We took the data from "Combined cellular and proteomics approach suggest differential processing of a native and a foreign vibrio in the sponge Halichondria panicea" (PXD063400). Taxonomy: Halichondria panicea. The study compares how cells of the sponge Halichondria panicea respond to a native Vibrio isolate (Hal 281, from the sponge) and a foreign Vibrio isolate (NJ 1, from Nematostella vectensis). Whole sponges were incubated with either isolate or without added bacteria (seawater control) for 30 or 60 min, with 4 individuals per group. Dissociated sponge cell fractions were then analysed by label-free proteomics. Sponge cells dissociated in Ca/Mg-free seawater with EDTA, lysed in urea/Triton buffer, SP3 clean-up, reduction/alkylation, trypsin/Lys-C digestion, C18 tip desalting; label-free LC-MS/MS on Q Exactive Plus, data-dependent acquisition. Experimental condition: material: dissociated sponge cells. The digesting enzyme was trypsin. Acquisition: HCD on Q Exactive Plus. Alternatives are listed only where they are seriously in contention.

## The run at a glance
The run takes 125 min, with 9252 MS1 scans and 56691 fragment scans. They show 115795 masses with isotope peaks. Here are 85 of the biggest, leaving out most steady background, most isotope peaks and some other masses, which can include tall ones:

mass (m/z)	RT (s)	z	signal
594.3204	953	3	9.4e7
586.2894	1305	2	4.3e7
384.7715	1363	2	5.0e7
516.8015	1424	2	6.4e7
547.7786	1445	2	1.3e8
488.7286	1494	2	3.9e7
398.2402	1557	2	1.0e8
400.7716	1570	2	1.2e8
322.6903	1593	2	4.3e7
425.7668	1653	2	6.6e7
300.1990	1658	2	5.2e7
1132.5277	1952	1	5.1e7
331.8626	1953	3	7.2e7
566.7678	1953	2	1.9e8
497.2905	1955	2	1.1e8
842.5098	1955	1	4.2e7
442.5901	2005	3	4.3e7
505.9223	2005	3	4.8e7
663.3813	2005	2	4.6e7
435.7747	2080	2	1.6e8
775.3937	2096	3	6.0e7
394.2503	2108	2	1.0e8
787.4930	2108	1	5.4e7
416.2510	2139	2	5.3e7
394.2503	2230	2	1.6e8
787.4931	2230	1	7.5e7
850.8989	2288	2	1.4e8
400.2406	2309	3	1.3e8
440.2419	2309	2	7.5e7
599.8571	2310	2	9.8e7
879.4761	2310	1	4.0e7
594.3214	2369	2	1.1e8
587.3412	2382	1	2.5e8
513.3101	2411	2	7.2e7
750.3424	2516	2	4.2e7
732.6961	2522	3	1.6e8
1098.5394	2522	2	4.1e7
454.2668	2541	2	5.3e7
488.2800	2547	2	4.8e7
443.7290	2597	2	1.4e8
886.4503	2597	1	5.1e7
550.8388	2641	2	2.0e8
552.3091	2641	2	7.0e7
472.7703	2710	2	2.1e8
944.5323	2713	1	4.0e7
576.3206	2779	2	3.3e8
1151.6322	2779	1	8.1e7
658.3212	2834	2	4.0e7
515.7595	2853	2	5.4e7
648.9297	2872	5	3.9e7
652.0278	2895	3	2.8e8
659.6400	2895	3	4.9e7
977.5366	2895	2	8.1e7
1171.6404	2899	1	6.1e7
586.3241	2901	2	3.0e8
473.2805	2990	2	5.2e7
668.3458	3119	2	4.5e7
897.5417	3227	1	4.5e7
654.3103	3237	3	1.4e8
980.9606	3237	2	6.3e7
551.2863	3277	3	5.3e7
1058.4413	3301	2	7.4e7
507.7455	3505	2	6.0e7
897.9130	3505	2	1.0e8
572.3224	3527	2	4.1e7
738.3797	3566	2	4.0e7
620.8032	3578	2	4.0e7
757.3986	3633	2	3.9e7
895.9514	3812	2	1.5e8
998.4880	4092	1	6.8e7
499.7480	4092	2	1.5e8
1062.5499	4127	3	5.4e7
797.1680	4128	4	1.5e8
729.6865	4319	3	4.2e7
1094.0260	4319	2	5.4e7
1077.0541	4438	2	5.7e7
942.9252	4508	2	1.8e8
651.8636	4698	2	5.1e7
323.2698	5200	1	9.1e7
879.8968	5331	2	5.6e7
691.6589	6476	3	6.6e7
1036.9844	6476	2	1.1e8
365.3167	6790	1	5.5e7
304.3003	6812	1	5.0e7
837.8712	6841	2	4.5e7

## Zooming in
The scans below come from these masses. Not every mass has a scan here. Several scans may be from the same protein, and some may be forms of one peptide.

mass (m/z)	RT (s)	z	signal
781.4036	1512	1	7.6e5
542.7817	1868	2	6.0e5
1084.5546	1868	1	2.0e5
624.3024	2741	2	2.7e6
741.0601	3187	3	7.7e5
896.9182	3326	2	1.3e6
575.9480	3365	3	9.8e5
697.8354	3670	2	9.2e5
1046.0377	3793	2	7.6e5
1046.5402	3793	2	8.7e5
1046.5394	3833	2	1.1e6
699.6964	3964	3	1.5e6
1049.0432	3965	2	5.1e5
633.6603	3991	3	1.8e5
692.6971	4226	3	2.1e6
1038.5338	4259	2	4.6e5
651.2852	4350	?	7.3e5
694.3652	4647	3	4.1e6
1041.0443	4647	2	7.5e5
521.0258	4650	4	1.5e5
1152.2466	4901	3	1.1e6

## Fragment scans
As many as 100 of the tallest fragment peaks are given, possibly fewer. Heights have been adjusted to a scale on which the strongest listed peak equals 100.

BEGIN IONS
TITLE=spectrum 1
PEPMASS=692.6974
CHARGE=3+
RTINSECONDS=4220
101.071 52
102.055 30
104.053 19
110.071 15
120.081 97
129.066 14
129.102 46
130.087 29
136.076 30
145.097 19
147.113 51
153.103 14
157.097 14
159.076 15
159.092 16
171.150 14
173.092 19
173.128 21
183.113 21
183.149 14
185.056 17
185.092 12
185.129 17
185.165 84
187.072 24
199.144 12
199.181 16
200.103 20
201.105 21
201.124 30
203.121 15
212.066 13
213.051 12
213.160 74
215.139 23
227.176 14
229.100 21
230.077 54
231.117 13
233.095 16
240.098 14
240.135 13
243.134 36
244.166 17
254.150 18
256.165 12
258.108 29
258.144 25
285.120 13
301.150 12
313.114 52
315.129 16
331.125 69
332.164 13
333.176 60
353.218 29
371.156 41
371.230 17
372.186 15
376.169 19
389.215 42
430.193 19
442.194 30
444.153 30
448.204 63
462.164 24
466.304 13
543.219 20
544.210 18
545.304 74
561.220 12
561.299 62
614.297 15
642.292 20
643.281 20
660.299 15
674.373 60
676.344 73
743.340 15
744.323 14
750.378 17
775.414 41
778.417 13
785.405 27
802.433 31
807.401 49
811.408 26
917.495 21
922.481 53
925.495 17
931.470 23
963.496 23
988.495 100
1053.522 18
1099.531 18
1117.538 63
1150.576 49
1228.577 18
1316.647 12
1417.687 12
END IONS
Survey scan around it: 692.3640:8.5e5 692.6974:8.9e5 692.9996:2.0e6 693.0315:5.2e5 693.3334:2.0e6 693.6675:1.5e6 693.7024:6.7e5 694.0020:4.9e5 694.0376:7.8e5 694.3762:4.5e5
What each peak is: 147.11 is y_1 +K, 389.22 is y_3 +NQ, 545.30 is y_5 +GV, 676.34 is y_6 +M, 775.41 is y_7 +V, 922.48 is y_8 +F, 1053.52 is y_9 +M, 1150.58 is y_10 +P, 988.50 is y_19(2+), 213.16 is b_2 +VI, 925.50 is b_10, 129.10 is y_1-18, 130.09 is y_1-17, 258.14 is y_2-17, 372.19 is y_3-17, 466.30 is b_5-18, 185.17 is a_2, 258.11 is ADA internal, 371.16 is PSAD internal, 376.17 is PMF internal, 442.19 is PSADA internal, 101.07 is immonium Q, 104.05 is immonium M, 120.08 is immonium F
Potential peptides:
1. VIISAPSADAPMFVMGVNQK picked at isotope +1 (very high)
Source protein: Glyceraldehyde-3-phosphate dehydrogenase (A0A6C0SMU3, Halichondria panicea)

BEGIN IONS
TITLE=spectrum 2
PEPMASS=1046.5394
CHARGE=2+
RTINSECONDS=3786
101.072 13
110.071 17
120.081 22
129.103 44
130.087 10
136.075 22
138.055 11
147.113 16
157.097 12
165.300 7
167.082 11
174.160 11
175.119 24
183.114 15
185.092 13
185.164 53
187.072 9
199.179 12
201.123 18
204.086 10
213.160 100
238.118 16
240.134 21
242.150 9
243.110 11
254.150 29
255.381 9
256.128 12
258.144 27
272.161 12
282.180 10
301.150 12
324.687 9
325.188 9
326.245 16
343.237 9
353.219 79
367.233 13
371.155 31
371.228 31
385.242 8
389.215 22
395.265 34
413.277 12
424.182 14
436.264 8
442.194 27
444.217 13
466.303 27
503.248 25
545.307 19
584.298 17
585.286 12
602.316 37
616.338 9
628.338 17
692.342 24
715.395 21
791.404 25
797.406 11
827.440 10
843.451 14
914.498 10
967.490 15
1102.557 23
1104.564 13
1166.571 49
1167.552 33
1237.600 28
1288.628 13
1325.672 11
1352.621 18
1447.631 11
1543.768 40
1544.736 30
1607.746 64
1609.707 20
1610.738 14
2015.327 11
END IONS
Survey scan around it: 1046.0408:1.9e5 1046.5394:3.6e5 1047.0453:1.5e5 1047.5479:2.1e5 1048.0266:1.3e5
What each peak is: 147.11 is y_1 +K, 389.22 is y_3 +NQ, 545.31 is y_5 +GV, 692.34 is y_6 +M(+15.99), 791.40 is y_7 +V, 1166.57 is y_10 +PMF, 1237.60 is y_11 +A, 1352.62 is y_12 +D, 1607.75 is y_15 +PSA, 213.16 is b_2 +VI, 326.25 is b_3 +I, 413.28 is b_4 +S, 129.10 is y_1-18, 130.09 is y_1-17, 258.14 is y_2-17, 628.34 is y_6-64, 1288.63 is y_12-64, 1543.77 is y_15-64, 395.27 is b_4-18, 466.30 is b_5-18, 185.16 is a_2, 238.12 is SAP-18 internal, 254.15 is ISA-18 internal, 256.13 is SAP internal, 272.16 is ISA internal, 371.16 is PSAD internal, 385.24 is IISA internal, 442.19 is PSADA internal, 101.07 is immonium Q, 120.08 is immonium F
Potential peptides:
1. VIISAPSADAPMFVM(+15.99)GVNQK picked at isotope +1 (very high)
Source protein: Glyceraldehyde-3-phosphate dehydrogenase (A0A6C0SMU3, Halichondria panicea)

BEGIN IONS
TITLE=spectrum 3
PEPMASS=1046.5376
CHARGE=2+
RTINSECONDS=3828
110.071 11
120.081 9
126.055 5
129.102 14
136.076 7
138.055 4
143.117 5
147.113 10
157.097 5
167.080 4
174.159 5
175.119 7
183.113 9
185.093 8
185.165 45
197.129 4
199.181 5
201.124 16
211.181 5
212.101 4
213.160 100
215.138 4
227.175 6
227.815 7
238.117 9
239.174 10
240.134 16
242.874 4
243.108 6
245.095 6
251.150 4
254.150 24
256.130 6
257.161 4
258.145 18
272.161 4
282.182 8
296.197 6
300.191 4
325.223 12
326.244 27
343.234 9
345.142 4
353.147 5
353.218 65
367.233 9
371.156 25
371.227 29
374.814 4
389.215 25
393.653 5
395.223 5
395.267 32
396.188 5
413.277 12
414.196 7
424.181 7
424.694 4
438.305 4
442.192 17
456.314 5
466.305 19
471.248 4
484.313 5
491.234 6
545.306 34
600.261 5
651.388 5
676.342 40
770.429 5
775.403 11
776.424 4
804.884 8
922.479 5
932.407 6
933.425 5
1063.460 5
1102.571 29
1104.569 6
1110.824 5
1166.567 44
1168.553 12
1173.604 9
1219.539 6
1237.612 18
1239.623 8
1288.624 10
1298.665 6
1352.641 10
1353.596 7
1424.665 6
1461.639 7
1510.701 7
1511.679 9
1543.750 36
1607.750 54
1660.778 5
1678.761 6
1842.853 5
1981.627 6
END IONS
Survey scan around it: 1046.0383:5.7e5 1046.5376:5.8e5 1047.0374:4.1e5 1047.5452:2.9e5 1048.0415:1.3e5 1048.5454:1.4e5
What each peak is: 147.11 is y_1 +K, 389.22 is y_3 +NQ, 545.31 is y_5 +GV, 676.34 is y_6 +M, 775.40 is y_7 +V, 922.48 is y_8 +F, 1166.57 is y_10 +PM(+15.99), 1237.61 is y_11 +A, 1352.64 is y_12 +D, 1510.70 is y_14 +SA, 1607.75 is y_15 +P, 213.16 is b_2 +VI, 326.24 is b_3 +I, 413.28 is b_4 +S, 484.31 is b_5 +A, 129.10 is y_1-18, 257.16 is y_2-18, 258.15 is y_2-17, 471.25 is y_4-17, 1102.57 is y_10-64, 1173.60 is y_11-64, 1543.75 is y_15-64, 1660.78 is y_16-18, 395.27 is b_4-18, 466.31 is b_5-18, 1298.67 is b_13-18, 185.17 is a_2, 456.31 is a_5, 157.10 is GV internal, 167.08 is PS-18 internal, 183.11 is IS-18 internal, 185.09 is PS internal, 199.18 is II-28 internal, 201.12 is IS internal, 227.18 is II internal, 238.12 is SAP-18 internal, 243.11 is NQ internal, 245.10 is PM(+15.99) internal, 254.15 is ISA-18 internal, 256.13 is SAP internal, 272.16 is ISA internal, 345.14 is SADA internal, 371.16 is PSAD internal, 442.19 is PSADA internal, 491.23 is PM(+15.99)FV internal, 120.08 is immonium F
Potential peptides:
1. VIISAPSADAPM(+15.99)FVMGVNQK picked at isotope +1 (very high)
Source protein: Glyceraldehyde-3-phosphate dehydrogenase (A0A6C0SMU3, Halichondria panicea)

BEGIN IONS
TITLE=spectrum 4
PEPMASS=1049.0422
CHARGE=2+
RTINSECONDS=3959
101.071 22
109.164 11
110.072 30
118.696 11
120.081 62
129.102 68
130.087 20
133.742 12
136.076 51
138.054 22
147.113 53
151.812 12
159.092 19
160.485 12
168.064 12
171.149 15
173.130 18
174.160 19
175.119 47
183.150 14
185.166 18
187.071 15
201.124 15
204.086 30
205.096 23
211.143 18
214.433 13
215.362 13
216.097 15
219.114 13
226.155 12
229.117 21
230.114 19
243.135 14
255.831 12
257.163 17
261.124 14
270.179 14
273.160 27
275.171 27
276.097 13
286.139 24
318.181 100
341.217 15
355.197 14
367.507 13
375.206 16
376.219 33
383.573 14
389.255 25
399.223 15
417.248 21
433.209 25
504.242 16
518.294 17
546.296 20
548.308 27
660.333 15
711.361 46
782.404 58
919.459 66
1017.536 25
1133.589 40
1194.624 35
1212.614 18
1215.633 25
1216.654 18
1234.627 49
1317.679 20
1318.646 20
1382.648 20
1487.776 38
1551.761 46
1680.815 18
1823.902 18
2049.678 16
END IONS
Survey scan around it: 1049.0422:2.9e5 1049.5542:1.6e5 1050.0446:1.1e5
What each peak is: 147.11 is y_1 +K, 275.17 is y_2 +Q, 376.22 is y_3 +T, 548.31 is y_5 +TA, 711.36 is y_6 +Y, 782.40 is y_7 +A, 919.46 is y_8 +H, 1133.59 is y_10 +TI, 1234.63 is y_11 +T, 1551.76 is y_14 +GLM(+15.99), 1680.82 is y_15 +E, 205.10 is b_2 +FG, 318.18 is b_3 +I, 417.25 is b_4 +V, 546.30 is b_5 +E, 129.10 is y_1-18, 130.09 is y_1-17, 1317.68 is y_12-64, 1487.78 is y_14-64, 389.26 is a_4, 518.29 is a_5, 187.07 is EG internal, 201.12 is VE-28 internal, 229.12 is VE internal, 230.11 is TQ internal, 261.12 is LM(+15.99) internal, 270.18 is GIV internal, 286.14 is VEG internal, 399.22 is GIVE internal, 101.07 is immonium Q, 110.07 is immonium H, 120.08 is immonium F, 136.08 is immonium Y
Potential peptides:
1. FGIVEGLM(+15.99)TTIHAYTATQK (very high)
Source protein: Glyceraldehyde-3-phosphate dehydrogenase (A0A6C0SMU3, Halichondria panicea)

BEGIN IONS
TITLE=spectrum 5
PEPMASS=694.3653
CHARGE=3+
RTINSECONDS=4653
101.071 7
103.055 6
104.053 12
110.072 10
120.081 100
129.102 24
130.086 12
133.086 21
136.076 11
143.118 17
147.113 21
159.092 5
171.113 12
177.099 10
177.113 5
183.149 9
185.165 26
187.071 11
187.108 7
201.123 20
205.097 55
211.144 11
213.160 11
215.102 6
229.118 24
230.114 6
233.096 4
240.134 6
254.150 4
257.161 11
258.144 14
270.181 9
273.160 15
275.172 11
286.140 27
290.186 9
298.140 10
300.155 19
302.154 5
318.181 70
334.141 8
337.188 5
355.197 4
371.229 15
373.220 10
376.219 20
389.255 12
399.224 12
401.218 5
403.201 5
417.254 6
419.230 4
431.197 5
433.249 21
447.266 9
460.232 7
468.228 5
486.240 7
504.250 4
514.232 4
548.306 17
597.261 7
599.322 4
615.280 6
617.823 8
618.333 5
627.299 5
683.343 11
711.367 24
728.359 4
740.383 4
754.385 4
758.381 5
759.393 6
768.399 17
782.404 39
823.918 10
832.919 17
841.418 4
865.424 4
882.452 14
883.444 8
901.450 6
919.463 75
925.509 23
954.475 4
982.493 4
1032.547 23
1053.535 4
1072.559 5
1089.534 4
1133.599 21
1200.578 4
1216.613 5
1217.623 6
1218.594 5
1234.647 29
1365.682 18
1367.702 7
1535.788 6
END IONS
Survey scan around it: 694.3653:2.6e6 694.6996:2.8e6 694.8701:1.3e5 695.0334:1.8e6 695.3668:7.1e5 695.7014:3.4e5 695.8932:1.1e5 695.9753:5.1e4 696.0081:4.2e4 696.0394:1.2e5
Relative to scan 4, this peptide measures about 16.00 Da lighter. The peaks in common include that scan's y_2, y_3, y_5, y_6, y_7, y_8, y_10 and y_11. Shifted by that mass: scan 4's y_14 to 1535.79.
What each peak is: 147.11 is y_1 +K, 275.17 is y_2 +Q, 376.22 is y_3 +T, 548.31 is y_5 +TA, 711.37 is y_6 +Y, 782.40 is y_7 +A, 919.46 is y_8 +H, 460.23 is y_8(2+), 1032.55 is y_9 +I, 1133.60 is y_10 +T, 1234.65 is y_11 +T, 617.82 is y_11(2+), 1365.68 is y_12 +M, 683.34 is y_12(2+), 1535.79 is y_14 +GL, 768.40 is y_14(2+), 832.92 is y_15(2+) +E, 882.45 is y_16(2+) +V, 205.10 is b_2 +FG, 318.18 is b_3 +I, 129.10 is y_1-18, 130.09 is y_1-17, 257.16 is y_2-18, 258.14 is y_2-17, 901.45 is y_8-18, 1217.62 is y_11-17, 759.39 is y_14-18(2+), 823.92 is y_15-18(2+), 758.38 is b_14-18(2+), 177.10 is a_2, 290.19 is a_3, 143.12 is GI-28 internal, 171.11 is GI internal, 185.17 is IV-28 internal, 187.07 is EG internal, 201.12 is VE-28 internal, 213.16 is IV internal, 229.12 is VE internal, 230.11 is TQ internal, 233.10 is MT internal, 270.18 is GIV internal, 286.14 is VEG internal, 300.16 is EGL internal, 302.15 is GLM internal, 334.14 is MTT internal, 399.22 is GIVE internal, 403.20 is GLMT internal, 431.20 is EGLM internal, 101.07 is immonium Q, 104.05 is immonium M, 110.07 is immonium H, 120.08 is immonium F, 136.08 is immonium Y
Potential peptides:
1. FGIVEGLMTTIHAYTATQK (very high)
Source protein: Glyceraldehyde-3-phosphate dehydrogenase (A0A6C0SMU3, Halichondria panicea)

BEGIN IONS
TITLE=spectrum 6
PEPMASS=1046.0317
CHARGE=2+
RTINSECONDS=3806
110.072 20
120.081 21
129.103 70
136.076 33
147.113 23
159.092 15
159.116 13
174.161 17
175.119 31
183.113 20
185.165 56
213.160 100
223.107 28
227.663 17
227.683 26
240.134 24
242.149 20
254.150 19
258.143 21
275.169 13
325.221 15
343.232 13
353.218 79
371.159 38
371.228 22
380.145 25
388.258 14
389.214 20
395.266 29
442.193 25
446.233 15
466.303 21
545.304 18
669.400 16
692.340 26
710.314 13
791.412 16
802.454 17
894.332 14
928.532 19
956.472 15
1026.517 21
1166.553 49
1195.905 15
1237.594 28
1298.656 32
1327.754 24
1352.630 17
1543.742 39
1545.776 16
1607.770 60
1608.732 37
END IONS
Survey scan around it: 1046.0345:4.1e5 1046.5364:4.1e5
What each peak is: 147.11 is y_1 +K, 275.17 is y_2 +Q, 389.21 is y_3 +N, 545.30 is y_5 +GV, 692.34 is y_6 +M(+15.99), 791.41 is y_7 +V, 1166.55 is y_10 +PMF, 1237.59 is y_11 +A, 1352.63 is y_12 +D, 1607.77 is y_15 +PSA, 213.16 is b_2 +VI, 129.10 is y_1-18, 258.14 is y_2-17, 395.27 is b_4-18, 466.30 is b_5-18, 185.17 is a_2, 371.16 is PSAD internal, 442.19 is PSADA internal, 120.08 is immonium F
Potential peptides:
1. VIISAPSADAPMFVM(+15.99)GVNQK (very high)
Source protein: Glyceraldehyde-3-phosphate dehydrogenase (A0A6C0SMU3, Halichondria panicea)

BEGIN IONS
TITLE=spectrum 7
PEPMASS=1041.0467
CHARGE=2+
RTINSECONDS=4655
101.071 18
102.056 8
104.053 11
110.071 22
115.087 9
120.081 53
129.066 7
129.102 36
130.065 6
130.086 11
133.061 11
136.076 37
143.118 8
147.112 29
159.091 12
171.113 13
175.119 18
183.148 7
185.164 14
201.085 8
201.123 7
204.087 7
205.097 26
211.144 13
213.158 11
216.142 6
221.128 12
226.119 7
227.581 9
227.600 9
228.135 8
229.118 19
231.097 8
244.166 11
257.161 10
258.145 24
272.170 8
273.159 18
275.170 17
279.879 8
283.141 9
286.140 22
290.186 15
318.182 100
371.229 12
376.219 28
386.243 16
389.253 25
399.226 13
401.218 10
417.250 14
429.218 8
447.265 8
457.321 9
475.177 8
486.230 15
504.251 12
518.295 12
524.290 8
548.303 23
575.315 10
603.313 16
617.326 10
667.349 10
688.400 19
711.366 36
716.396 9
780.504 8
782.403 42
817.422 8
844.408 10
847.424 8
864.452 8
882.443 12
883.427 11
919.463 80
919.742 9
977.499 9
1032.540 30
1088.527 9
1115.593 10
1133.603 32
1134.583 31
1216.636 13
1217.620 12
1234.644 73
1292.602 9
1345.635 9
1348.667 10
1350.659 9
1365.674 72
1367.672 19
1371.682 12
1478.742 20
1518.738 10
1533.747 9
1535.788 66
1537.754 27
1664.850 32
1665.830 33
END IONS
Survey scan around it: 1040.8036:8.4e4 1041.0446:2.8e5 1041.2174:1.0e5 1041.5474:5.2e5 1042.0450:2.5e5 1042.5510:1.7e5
The same neutral mass as scan 5, at another charge and at about the same time. Recurring here: scan 5's y_7, y_8, y_9, y_10, y_11, y_12, y_14 and y_16(2+).
What each peak is: 147.11 is y_1 +K, 275.17 is y_2 +Q, 376.22 is y_3 +T, 548.30 is y_5 +TA, 711.37 is y_6 +Y, 782.40 is y_7 +A, 919.46 is y_8 +H, 1032.54 is y_9 +I, 1133.60 is y_10 +T, 1234.64 is y_11 +T, 1365.67 is y_12 +M, 1535.79 is y_14 +GL, 1664.85 is y_15 +E, 882.44 is y_16(2+) +V, 205.10 is b_2 +FG, 318.18 is b_3 +I, 417.25 is b_4 +V, 603.31 is b_6 +EG, 716.40 is b_7 +L, 847.42 is b_8 +M, 129.10 is y_1-18, 130.09 is y_1-17, 257.16 is y_2-18, 258.15 is y_2-17, 1115.59 is y_10-18, 1216.64 is y_11-18, 1217.62 is y_11-17, 1348.67 is y_12-17, 1518.74 is y_14-17, 290.19 is a_3, 389.25 is a_4, 575.32 is a_6, 688.40 is a_7, 143.12 is GI-28 internal, 171.11 is GI internal, 185.16 is IV-28 internal, 201.12 is VE-28 internal, 213.16 is IV internal, 229.12 is VE internal, 286.14 is VEG internal, 399.23 is GIVE internal, 101.07 is immonium Q, 102.06 is immonium E, 104.05 is immonium M, 110.07 is immonium H, 120.08 is immonium F, 136.08 is immonium Y
Potential peptides:
1. FGIVEGLMTTIHAYTATQK (very high)
Source protein: Glyceraldehyde-3-phosphate dehydrogenase (A0A6C0SMU3, Halichondria panicea)

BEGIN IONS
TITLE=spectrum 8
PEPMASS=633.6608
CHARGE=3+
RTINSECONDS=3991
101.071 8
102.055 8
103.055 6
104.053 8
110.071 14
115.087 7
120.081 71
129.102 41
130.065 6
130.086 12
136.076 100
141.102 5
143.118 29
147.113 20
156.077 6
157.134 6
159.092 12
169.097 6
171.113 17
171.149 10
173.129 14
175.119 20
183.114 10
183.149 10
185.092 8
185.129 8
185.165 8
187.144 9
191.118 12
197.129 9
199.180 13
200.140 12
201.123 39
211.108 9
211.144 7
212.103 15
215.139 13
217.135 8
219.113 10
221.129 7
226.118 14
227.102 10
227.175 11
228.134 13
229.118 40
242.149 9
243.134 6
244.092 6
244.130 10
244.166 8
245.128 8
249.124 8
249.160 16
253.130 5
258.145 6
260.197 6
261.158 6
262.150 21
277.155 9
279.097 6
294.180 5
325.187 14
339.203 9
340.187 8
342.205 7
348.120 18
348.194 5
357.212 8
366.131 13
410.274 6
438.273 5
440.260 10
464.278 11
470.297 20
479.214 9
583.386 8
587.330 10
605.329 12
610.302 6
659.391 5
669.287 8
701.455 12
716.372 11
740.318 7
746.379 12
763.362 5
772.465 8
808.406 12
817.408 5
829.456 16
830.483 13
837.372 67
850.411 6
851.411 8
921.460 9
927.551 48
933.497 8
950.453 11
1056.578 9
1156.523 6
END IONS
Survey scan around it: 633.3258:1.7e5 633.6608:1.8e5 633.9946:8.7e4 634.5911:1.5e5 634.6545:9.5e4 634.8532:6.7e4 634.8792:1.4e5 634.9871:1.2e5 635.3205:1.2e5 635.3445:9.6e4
What each peak is: 175.12 is y_1 +R, 262.15 is y_2 +S, 669.29 is y_5 +EYD, 740.32 is y_6 +A, 837.37 is y_7 +P, 950.45 is y_8 +L, 366.13 is b_3 +DSY, 479.21 is b_4 +L, 245.13 is y_2-17, 348.12 is b_3-18, 342.21 is ILD internal, 357.21 is LDK internal, 410.27 is KLPA internal, 470.30 is ILDK internal, 102.06 is immonium E, 136.08 is immonium Y
Potential peptides:
1. DSYLILDKLPAEYDSR picked at isotope +1 (very high)
Source protein: 26S proteasome regulatory subunit 6A-B (A0A3S8NUY2, Halichondria panicea)

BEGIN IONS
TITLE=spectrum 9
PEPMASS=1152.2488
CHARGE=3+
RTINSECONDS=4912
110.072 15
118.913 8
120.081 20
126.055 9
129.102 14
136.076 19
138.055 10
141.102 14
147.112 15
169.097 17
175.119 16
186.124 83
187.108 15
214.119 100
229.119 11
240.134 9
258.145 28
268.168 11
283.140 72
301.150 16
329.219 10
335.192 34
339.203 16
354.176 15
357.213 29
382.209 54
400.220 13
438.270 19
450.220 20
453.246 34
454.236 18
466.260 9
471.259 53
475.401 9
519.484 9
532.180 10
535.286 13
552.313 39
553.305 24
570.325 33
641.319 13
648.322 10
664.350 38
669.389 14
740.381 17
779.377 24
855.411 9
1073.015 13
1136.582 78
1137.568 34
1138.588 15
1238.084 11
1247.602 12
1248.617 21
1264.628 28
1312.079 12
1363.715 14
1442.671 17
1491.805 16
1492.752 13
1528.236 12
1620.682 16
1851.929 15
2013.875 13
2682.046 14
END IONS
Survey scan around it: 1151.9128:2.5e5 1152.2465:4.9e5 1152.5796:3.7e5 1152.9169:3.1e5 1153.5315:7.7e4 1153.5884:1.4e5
What each peak is: 147.11 is y_1 +K, 335.19 is y_3 +ST, 450.22 is y_4 +D, 664.35 is y_6 +TL, 214.12 is b_2 +NV, 301.15 is b_3 +S, 400.22 is b_4 +V, 471.26 is b_5 +A, 570.33 is b_6 +V, 669.39 is b_7 +V, 129.10 is y_1-18, 283.14 is b_3-18, 382.21 is b_4-18, 453.25 is b_5-18, 454.24 is b_5-17, 552.31 is b_6-18, 553.31 is b_6-17, 186.12 is a_2, 169.10 is VS-18 internal, 187.11 is VS internal, 229.12 is DL internal, 240.13 is SVA-18 internal, 258.15 is SVA internal, 357.21 is VSVA internal, 120.08 is immonium F, 136.08 is immonium Y
Potential peptides:
1. NVSVAVVGGGQDLVMYEDDKVQPFLETLDSTK picked at isotope +1 (moderate)
2. NVSVAVVGGGQDLVMYEDDKVQ(+0.98)PFLETLDSTK (very low)
3. NVSVAVVGGGQ(+0.98)DLVMYEDDKVQPFLETLDSTK (very low)
Source protein: Proteasome subunit alpha type (A0A3Q8QF33, Halichondria panicea)

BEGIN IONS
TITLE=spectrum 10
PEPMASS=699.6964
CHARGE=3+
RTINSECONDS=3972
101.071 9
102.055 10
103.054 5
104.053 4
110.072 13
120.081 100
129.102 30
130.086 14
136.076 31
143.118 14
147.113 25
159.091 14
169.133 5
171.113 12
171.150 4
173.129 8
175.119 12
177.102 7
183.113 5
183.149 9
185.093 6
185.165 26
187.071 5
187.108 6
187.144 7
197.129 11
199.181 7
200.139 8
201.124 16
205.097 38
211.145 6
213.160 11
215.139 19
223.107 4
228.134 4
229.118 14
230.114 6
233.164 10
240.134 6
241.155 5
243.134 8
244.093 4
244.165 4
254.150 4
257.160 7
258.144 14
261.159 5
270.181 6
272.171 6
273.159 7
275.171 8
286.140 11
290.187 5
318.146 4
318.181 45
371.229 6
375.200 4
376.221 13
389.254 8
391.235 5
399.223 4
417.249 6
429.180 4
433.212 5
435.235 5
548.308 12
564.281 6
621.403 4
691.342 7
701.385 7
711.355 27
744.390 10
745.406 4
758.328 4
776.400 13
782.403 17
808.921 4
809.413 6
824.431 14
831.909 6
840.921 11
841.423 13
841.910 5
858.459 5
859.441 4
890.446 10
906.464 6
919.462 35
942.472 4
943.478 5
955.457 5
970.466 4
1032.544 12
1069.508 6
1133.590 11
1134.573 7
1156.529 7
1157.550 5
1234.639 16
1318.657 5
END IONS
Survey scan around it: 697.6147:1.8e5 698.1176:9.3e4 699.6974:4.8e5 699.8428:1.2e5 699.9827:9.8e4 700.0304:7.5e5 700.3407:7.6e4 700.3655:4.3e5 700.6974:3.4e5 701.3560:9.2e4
The same neutral mass as scan 4, at another charge and at about the same time. Recurring here: that scan's y_1, y_2, y_3, y_5, y_7, y_8, y_10 and y_11.
What each peak is: 147.11 is y_1 +K, 275.17 is y_2 +Q, 376.22 is y_3 +T, 548.31 is y_5 +TA, 782.40 is y_7 +AY, 919.46 is y_8 +H, 1032.54 is y_9 +I, 1133.59 is y_10 +T, 1234.64 is y_11 +T, 691.34 is y_12(2+) +M(+15.99), 776.40 is y_14(2+) +GL, 840.92 is y_15(2+) +E, 890.45 is y_16(2+) +V, 205.10 is b_2 +FG, 318.18 is b_3 +I, 417.25 is b_4 +V, 129.10 is y_1-18, 130.09 is y_1-17, 257.16 is y_2-18, 258.14 is y_2-17, 744.39 is y_14-64(2+), 808.92 is y_15-64(2+), 831.91 is y_15-18(2+), 177.10 is a_2, 290.19 is a_3, 389.25 is a_4, 143.12 is GI-28 internal, 171.11 is GI internal, 185.17 is IV-28 internal, 187.07 is EG internal, 187.14 is TI-28 internal, 197.13 is TI-18 internal, 201.12 is VE-28 internal, 213.16 is IV internal, 215.14 is TI internal, 229.12 is VE internal, 230.11 is TQ internal, 270.18 is GIV internal, 286.14 is VEG internal, 318.15 is GLM(+15.99) internal, 399.22 is GIVE internal, 101.07 is immonium Q, 102.06 is immonium E, 104.05 is immonium M, 110.07 is immonium H, 120.08 is immonium F, 136.08 is immonium Y, 841.42 is y_15(2+) isotope
Potential peptides:
1. FGIVEGLM(+15.99)TTIHAYTATQK (very high)
Source protein: Glyceraldehyde-3-phosphate dehydrogenase (A0A6C0SMU3, Halichondria panicea)

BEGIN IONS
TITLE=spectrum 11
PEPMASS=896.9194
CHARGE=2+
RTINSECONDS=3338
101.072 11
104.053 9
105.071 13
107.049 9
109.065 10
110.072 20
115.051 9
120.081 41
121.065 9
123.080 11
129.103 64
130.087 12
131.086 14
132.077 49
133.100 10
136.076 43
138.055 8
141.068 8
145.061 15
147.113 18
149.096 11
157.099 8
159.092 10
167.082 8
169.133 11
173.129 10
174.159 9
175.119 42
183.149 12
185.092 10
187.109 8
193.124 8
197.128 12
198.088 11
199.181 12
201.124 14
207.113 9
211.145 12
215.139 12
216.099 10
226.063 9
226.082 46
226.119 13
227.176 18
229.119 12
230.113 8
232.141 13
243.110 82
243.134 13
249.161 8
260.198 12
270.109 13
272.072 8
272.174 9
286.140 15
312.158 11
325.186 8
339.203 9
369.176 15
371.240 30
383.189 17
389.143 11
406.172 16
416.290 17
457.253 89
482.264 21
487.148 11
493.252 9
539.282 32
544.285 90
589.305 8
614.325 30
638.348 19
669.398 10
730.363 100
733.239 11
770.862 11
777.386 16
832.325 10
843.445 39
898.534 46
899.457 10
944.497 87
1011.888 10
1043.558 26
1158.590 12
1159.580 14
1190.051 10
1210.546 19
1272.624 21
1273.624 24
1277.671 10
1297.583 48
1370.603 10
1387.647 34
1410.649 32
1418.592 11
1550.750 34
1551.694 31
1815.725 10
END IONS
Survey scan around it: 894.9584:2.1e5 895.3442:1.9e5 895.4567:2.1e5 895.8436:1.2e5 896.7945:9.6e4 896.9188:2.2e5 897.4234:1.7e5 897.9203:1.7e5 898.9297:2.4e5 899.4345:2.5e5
What each peak is: 175.12 is y_1 +R, 232.14 is y_2 +G, 457.25 is y_4 +PQ, 544.29 is y_5 +S, 730.36 is y_6 +W, 843.45 is y_7 +I, 944.50 is y_8 +T, 1043.56 is y_9 +V, 1158.59 is y_10 +D, 1272.62 is y_11 +N, 1387.65 is y_12 +D, 243.11 is b_2 +NQ, 406.17 is b_3 +Y, 226.08 is b_2-17, 389.14 is b_3-17, 733.24 is b_6-17, 157.10 is SP-28 internal, 167.08 is SP-18 internal, 173.13 is VT-28 internal, 185.09 is SP internal, 197.13 is TI-18 internal, 201.12 is VT internal, 215.14 is TI internal, 226.12 is PQ internal, 101.07 is immonium Q, 136.08 is immonium Y, 159.09 is immonium W, 1273.62 is y_11 isotope
Potential peptides:
1. NQYDNDVTIWSPQGR (very high)
Source protein: Proteasome subunit alpha type (A0A3Q8QF33, Halichondria panicea)

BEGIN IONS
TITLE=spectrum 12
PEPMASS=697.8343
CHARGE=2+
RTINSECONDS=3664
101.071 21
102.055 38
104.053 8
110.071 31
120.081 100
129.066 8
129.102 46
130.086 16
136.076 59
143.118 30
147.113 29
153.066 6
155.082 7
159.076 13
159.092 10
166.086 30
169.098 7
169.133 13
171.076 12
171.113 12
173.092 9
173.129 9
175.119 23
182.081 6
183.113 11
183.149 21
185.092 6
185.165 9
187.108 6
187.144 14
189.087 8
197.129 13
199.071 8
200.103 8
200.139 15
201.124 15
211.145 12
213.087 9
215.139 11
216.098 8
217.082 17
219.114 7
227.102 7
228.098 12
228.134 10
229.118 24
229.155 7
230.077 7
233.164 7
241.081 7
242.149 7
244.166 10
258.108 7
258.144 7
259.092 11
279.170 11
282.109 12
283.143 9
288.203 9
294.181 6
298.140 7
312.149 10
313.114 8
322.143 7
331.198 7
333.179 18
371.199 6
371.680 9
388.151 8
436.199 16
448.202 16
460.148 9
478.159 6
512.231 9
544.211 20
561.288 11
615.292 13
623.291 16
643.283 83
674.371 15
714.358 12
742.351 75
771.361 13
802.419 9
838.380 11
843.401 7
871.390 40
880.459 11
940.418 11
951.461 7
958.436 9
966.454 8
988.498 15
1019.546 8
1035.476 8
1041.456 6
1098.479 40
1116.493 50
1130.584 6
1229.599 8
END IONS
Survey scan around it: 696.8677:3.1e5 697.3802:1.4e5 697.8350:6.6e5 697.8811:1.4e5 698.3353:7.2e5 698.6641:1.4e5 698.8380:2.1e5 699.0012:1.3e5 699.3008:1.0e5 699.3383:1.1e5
What each peak is: 166.09 is y_1 +F, 279.17 is y_2 +I, 544.21 is b_5, 643.28 is b_6 +V, 322.14 is b_6(2+), 742.35 is b_7 +V, 371.68 is b_7(2+), 871.39 is b_8 +E, 436.20 is b_8(2+), 958.44 is b_9 +S, 1116.49 is b_11 +TG, 1229.60 is b_12 +I, 615.29 is b_12(2+), 940.42 is b_9-18, 1041.46 is b_10-18, 1098.48 is b_11-18, 714.36 is a_7, 843.40 is a_8, 102.06 is immonium E, 110.07 is immonium H, 120.08 is immonium F, 136.08 is immonium Y
Potential peptides:
1. HGADYVVESTGIF (very high)
Source protein: Glyceraldehyde-3-phosphate dehydrogenase (A0A6C0SMU3, Halichondria panicea)

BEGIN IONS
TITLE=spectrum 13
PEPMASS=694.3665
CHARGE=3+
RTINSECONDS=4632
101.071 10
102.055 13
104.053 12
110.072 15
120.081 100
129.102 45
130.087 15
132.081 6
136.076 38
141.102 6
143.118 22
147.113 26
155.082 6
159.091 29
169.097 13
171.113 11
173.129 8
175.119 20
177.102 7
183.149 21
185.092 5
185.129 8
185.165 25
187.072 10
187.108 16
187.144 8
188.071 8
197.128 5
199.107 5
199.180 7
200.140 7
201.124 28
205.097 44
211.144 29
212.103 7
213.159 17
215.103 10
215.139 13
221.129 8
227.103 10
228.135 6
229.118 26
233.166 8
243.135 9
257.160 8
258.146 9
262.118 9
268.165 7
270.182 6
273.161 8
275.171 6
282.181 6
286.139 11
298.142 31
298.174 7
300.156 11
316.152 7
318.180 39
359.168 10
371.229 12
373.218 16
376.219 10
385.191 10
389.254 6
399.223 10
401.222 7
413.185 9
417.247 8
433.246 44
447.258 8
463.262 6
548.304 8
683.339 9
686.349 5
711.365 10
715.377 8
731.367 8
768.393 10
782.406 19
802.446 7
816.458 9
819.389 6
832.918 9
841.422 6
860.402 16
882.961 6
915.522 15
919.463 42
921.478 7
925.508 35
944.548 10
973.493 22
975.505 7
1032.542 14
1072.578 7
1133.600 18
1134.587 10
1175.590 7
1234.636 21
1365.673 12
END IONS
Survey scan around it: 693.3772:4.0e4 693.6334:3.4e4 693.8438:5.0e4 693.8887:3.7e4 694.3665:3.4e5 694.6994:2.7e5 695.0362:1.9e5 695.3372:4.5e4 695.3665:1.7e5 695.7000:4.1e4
The same neutral mass as scan 7, at another charge and at about the same time. The peaks in common include that scan's y_5, y_6, y_7, y_8, y_9, y_10, y_11 and y_12.
What each peak is: 147.11 is y_1 +K, 275.17 is y_2 +Q, 376.22 is y_3 +T, 447.26 is y_4 +A, 548.30 is y_5 +T, 711.37 is y_6 +Y, 782.41 is y_7 +A, 919.46 is y_8 +H, 1032.54 is y_9 +I, 1133.60 is y_10 +T, 1234.64 is y_11 +T, 1365.67 is y_12 +M, 683.34 is y_12(2+), 768.39 is y_14(2+) +GL, 832.92 is y_15(2+) +E, 205.10 is b_2 +FG, 318.18 is b_3 +I, 417.25 is b_4 +V, 129.10 is y_1-18, 130.09 is y_1-17, 257.16 is y_2-18, 258.15 is y_2-17, 731.37 is y_13-17(2+), 177.10 is a_2, 389.25 is a_4, 270.18 is GIV internal, 286.14 is VEG internal, 300.16 is EGL internal, 399.22 is GIVE internal, 101.07 is immonium Q, 102.06 is immonium E, 104.05 is immonium M, 110.07 is immonium H, 120.08 is immonium F, 136.08 is immonium Y
Potential peptides:
1. FGIVEGLMTTIHAYTATQK (very high)
Source protein: Glyceraldehyde-3-phosphate dehydrogenase (A0A6C0SMU3, Halichondria panicea)

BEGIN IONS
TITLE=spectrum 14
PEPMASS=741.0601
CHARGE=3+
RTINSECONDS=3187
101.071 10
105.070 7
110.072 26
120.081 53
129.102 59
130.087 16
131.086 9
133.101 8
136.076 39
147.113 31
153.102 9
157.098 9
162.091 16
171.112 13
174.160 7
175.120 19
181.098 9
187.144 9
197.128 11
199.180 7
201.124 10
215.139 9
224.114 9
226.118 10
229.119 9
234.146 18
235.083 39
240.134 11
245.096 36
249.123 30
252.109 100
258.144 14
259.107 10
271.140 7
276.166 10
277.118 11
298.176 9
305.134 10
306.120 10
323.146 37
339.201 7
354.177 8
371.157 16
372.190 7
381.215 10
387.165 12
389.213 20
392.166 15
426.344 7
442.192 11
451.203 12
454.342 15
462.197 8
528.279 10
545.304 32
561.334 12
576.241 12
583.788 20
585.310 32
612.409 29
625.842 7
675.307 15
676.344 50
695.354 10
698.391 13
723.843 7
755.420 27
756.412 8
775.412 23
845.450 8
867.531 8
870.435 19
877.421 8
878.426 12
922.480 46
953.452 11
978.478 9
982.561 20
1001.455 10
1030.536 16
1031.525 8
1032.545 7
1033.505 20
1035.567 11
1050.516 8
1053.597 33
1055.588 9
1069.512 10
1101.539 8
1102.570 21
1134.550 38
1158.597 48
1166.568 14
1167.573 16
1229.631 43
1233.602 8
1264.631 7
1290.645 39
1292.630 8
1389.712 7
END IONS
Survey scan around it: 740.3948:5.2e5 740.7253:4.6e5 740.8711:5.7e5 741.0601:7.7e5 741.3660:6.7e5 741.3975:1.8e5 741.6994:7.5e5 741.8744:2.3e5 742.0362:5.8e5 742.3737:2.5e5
What each peak is: 147.11 is y_1 +K, 389.21 is y_3 +NQ, 545.30 is y_5 +GV, 676.34 is y_6 +M, 775.41 is y_7 +V, 922.48 is y_8 +F, 1069.51 is y_9 +M(+15.99), 1166.57 is y_10 +P, 583.79 is y_10(2+), 454.34 is b_4, 612.41 is b_6 +SA, 867.53 is b_9 +PSA, 982.56 is b_10 +D, 1053.60 is b_11 +A, 129.10 is y_1-18, 130.09 is y_1-17, 258.14 is y_2-17, 372.19 is y_3-17, 528.28 is y_5-17, 1102.57 is y_10-64, 426.34 is a_4, 271.14 is GVN internal, 371.16 is PSAD internal, 392.17 is PM(+15.99)F internal, 442.19 is PSADA internal, 101.07 is immonium Q, 120.08 is immonium F, 1167.57 is y_10 isotope
Potential peptides:
1. KVIISAPSADAPM(+15.99)FVMGVNQK picked at isotope +2 (very high)
Source protein: Glyceraldehyde-3-phosphate dehydrogenase (A0A6C0SMU3, Halichondria panicea)

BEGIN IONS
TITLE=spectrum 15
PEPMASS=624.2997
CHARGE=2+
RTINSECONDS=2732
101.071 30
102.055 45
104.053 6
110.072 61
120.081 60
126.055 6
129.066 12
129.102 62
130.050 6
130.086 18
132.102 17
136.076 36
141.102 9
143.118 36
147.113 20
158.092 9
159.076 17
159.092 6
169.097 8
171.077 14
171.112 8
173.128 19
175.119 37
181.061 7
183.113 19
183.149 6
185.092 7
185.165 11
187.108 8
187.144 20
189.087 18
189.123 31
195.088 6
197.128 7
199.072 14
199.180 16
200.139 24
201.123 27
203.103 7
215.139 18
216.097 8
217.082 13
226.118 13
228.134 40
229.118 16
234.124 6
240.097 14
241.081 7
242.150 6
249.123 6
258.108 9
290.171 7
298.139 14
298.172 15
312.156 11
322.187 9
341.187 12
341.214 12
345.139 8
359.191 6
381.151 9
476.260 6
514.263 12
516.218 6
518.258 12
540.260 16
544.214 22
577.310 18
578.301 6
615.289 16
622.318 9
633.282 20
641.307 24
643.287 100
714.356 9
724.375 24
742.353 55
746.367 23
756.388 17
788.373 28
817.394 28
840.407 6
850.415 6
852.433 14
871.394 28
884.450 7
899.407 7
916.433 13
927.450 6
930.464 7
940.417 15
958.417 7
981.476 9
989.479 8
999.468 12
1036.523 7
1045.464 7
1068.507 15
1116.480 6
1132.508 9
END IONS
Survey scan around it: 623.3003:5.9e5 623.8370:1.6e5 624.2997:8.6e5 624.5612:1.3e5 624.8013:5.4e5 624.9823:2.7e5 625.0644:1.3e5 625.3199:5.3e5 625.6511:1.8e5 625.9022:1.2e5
Relative to scan 12, the neutral mass is about 147.07 Da lighter. Recurring here: scan 12's b_5, b_6, b_7, b_8 and b_9. Shifted by that mass: scan 12's y_2 to 132.10 (y_1 here).
What each peak is: 132.10 is y_1 +I, 189.12 is y_2 +G, 290.17 is y_3 +T, 195.09 is b_2 +HG, 381.15 is b_4 +AD, 544.21 is b_5 +Y, 643.29 is b_6 +V, 742.35 is b_7 +V, 871.39 is b_8 +E, 958.42 is b_9 +S, 171.11 is y_2-18, 359.19 is y_4-18, 940.42 is b_9-18, 516.22 is a_5, 714.36 is a_7, 615.29 is parent-18(2+), 102.06 is immonium E, 110.07 is immonium H, 136.08 is immonium Y
Potential peptides:
1. HGADYVVESTGI (very high)
Source protein: Glyceraldehyde-3-phosphate dehydrogenase (A0A6C0SMU3, Halichondria panicea)

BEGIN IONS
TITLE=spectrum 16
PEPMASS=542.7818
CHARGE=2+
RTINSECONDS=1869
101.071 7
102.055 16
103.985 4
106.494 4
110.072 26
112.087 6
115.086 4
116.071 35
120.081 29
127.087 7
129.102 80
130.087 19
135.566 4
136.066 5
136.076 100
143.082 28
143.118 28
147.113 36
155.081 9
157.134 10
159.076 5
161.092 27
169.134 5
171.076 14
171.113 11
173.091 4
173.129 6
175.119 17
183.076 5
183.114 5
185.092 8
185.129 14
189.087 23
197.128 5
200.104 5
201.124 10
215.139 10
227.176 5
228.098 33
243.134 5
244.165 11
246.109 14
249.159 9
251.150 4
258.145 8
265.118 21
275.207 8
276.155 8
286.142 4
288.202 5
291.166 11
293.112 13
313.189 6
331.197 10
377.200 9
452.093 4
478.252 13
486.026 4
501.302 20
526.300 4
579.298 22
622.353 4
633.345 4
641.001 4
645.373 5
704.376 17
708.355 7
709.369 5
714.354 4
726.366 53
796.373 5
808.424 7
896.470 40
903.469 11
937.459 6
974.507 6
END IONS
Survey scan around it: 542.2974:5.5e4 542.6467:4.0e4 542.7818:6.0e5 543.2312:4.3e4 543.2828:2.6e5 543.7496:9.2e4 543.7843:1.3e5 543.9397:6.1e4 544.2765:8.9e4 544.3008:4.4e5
What each peak is: 147.11 is y_1 +K, 276.16 is y_2 +E, 377.20 is y_3 +T, 478.25 is y_4 +T, 579.30 is y_5 +T, 726.37 is y_6 +F, 896.47 is y_8 +GI, 189.09 is b_2 +ST, 246.11 is b_3 +G, 708.36 is b_7, 129.10 is y_1-18, 130.09 is y_1-17, 258.15 is y_2-18, 171.08 is b_2-18, 228.10 is b_3-18, 161.09 is a_2, 102.06 is immonium E, 120.08 is immonium F
Potential peptides:
1. STGIFTTTEK (very high)
Source protein: Glyceraldehyde-3-phosphate dehydrogenase (A0A6C0SMU3, Halichondria panicea)

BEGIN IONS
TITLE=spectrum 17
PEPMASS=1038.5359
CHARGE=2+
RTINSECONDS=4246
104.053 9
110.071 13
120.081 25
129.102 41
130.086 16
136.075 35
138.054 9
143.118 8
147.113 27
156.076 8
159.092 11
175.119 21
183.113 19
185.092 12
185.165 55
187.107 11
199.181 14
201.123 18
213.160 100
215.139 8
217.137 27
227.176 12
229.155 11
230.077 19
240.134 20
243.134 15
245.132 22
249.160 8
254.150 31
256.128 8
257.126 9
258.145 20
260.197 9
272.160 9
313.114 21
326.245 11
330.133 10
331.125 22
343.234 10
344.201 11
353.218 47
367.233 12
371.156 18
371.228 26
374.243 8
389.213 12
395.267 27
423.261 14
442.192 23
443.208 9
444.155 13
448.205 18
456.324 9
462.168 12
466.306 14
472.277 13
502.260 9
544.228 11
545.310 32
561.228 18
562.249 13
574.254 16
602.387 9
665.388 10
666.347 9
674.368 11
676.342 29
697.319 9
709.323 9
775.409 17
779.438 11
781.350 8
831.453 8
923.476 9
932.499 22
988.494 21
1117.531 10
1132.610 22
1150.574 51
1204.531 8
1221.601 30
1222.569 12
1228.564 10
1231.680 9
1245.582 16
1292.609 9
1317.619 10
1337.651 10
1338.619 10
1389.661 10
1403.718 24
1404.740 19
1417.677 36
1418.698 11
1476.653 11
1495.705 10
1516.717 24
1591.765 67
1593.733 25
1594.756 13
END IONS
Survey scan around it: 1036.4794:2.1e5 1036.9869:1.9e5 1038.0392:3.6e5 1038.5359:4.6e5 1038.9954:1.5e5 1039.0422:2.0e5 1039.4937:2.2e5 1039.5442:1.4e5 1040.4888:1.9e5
What each peak is: 147.11 is y_1 +K, 389.21 is y_3 +NQ, 545.31 is y_5 +GV, 676.34 is y_6 +M, 775.41 is y_7 +V, 1150.57 is y_10 +PMF, 1221.60 is y_11 +A, 1591.77 is y_15, 988.49 is y_19(2+), 213.16 is b_2 +VI, 326.25 is b_3 +I, 129.10 is y_1-18, 130.09 is y_1-17, 258.15 is y_2-17, 1389.66 is y_13-18, 395.27 is b_4-18, 466.31 is b_5-18, 185.17 is a_2, 254.15 is ISA-18 internal, 256.13 is SAP internal, 272.16 is ISA internal, 371.16 is PSAD internal, 442.19 is PSADA internal, 104.05 is immonium M, 120.08 is immonium F
Potential peptides:
1. VIISAPSADAPMFVMGVNQK picked at isotope +1 (very high)
Source protein: Glyceraldehyde-3-phosphate dehydrogenase (A0A6C0SMU3, Halichondria panicea)

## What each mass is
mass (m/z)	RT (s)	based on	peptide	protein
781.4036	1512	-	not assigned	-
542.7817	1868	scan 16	STGIFTTTEK	Glyceraldehyde-3-phosphate dehydrogenase (A0A6C0SMU3)
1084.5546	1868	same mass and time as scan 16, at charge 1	STGIFTTTEK	Glyceraldehyde-3-phosphate dehydrogenase (A0A6C0SMU3)
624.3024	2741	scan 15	HGADYVVESTGI	Glyceraldehyde-3-phosphate dehydrogenase (A0A6C0SMU3)
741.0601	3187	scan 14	KVIISAPSADAPM(+15.99)FVMGVNQK picked at isotope +2	Glyceraldehyde-3-phosphate dehydrogenase (A0A6C0SMU3)
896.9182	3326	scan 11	NQYDNDVTIWSPQGR	Proteasome subunit alpha type (A0A3Q8QF33)
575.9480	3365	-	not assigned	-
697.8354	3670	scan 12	HGADYVVESTGIF	Glyceraldehyde-3-phosphate dehydrogenase (A0A6C0SMU3)
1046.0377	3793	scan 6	VIISAPSADAPMFVM(+15.99)GVNQK	Glyceraldehyde-3-phosphate dehydrogenase (A0A6C0SMU3)
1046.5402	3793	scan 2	VIISAPSADAPMFVM(+15.99)GVNQK picked at isotope +1	Glyceraldehyde-3-phosphate dehydrogenase (A0A6C0SMU3)
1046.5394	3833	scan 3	VIISAPSADAPM(+15.99)FVMGVNQK picked at isotope +1	Glyceraldehyde-3-phosphate dehydrogenase (A0A6C0SMU3)
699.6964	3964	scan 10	FGIVEGLM(+15.99)TTIHAYTATQK	Glyceraldehyde-3-phosphate dehydrogenase (A0A6C0SMU3)
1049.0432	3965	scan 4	FGIVEGLM(+15.99)TTIHAYTATQK	Glyceraldehyde-3-phosphate dehydrogenase (A0A6C0SMU3)
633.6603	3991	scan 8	DSYLILDKLPAEYDSR picked at isotope +1	26S proteasome regulatory subunit 6A-B (A0A3S8NUY2)
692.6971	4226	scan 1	VIISAPSADAPMFVMGVNQK picked at isotope +1	Glyceraldehyde-3-phosphate dehydrogenase (A0A6C0SMU3)
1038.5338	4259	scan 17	VIISAPSADAPMFVMGVNQK picked at isotope +1	Glyceraldehyde-3-phosphate dehydrogenase (A0A6C0SMU3)
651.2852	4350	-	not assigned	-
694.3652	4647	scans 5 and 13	FGIVEGLMTTIHAYTATQK	Glyceraldehyde-3-phosphate dehydrogenase (A0A6C0SMU3)
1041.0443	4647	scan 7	FGIVEGLMTTIHAYTATQK	Glyceraldehyde-3-phosphate dehydrogenase (A0A6C0SMU3)
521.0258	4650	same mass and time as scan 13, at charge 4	FGIVEGLMTTIHAYTATQK	Glyceraldehyde-3-phosphate dehydrogenase (A0A6C0SMU3)
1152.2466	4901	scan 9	NVSVAVVGGGQDLVMYEDDKVQPFLETLDSTK picked at isotope +1 (uncertain)	Proteasome subunit alpha type (A0A3Q8QF33)

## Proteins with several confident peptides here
- Scans 1, 2, 3, 4, 5, 6, 7, 10, 12, 13, 14, 15, 16 and 17: 6 peptides of Glyceraldehyde-3-phosphate dehydrogenase (A0A6C0SMU3, Halichondria panicea). These scans cover residues 151-168, 179-199 and 230-248 of its 398 residues.
- Scans 9 and 11: 2 peptides of Proteasome subunit alpha type (A0A3Q8QF33, Halichondria panicea). These scans cover residues 4-18 and 209-240 of its 275 residues.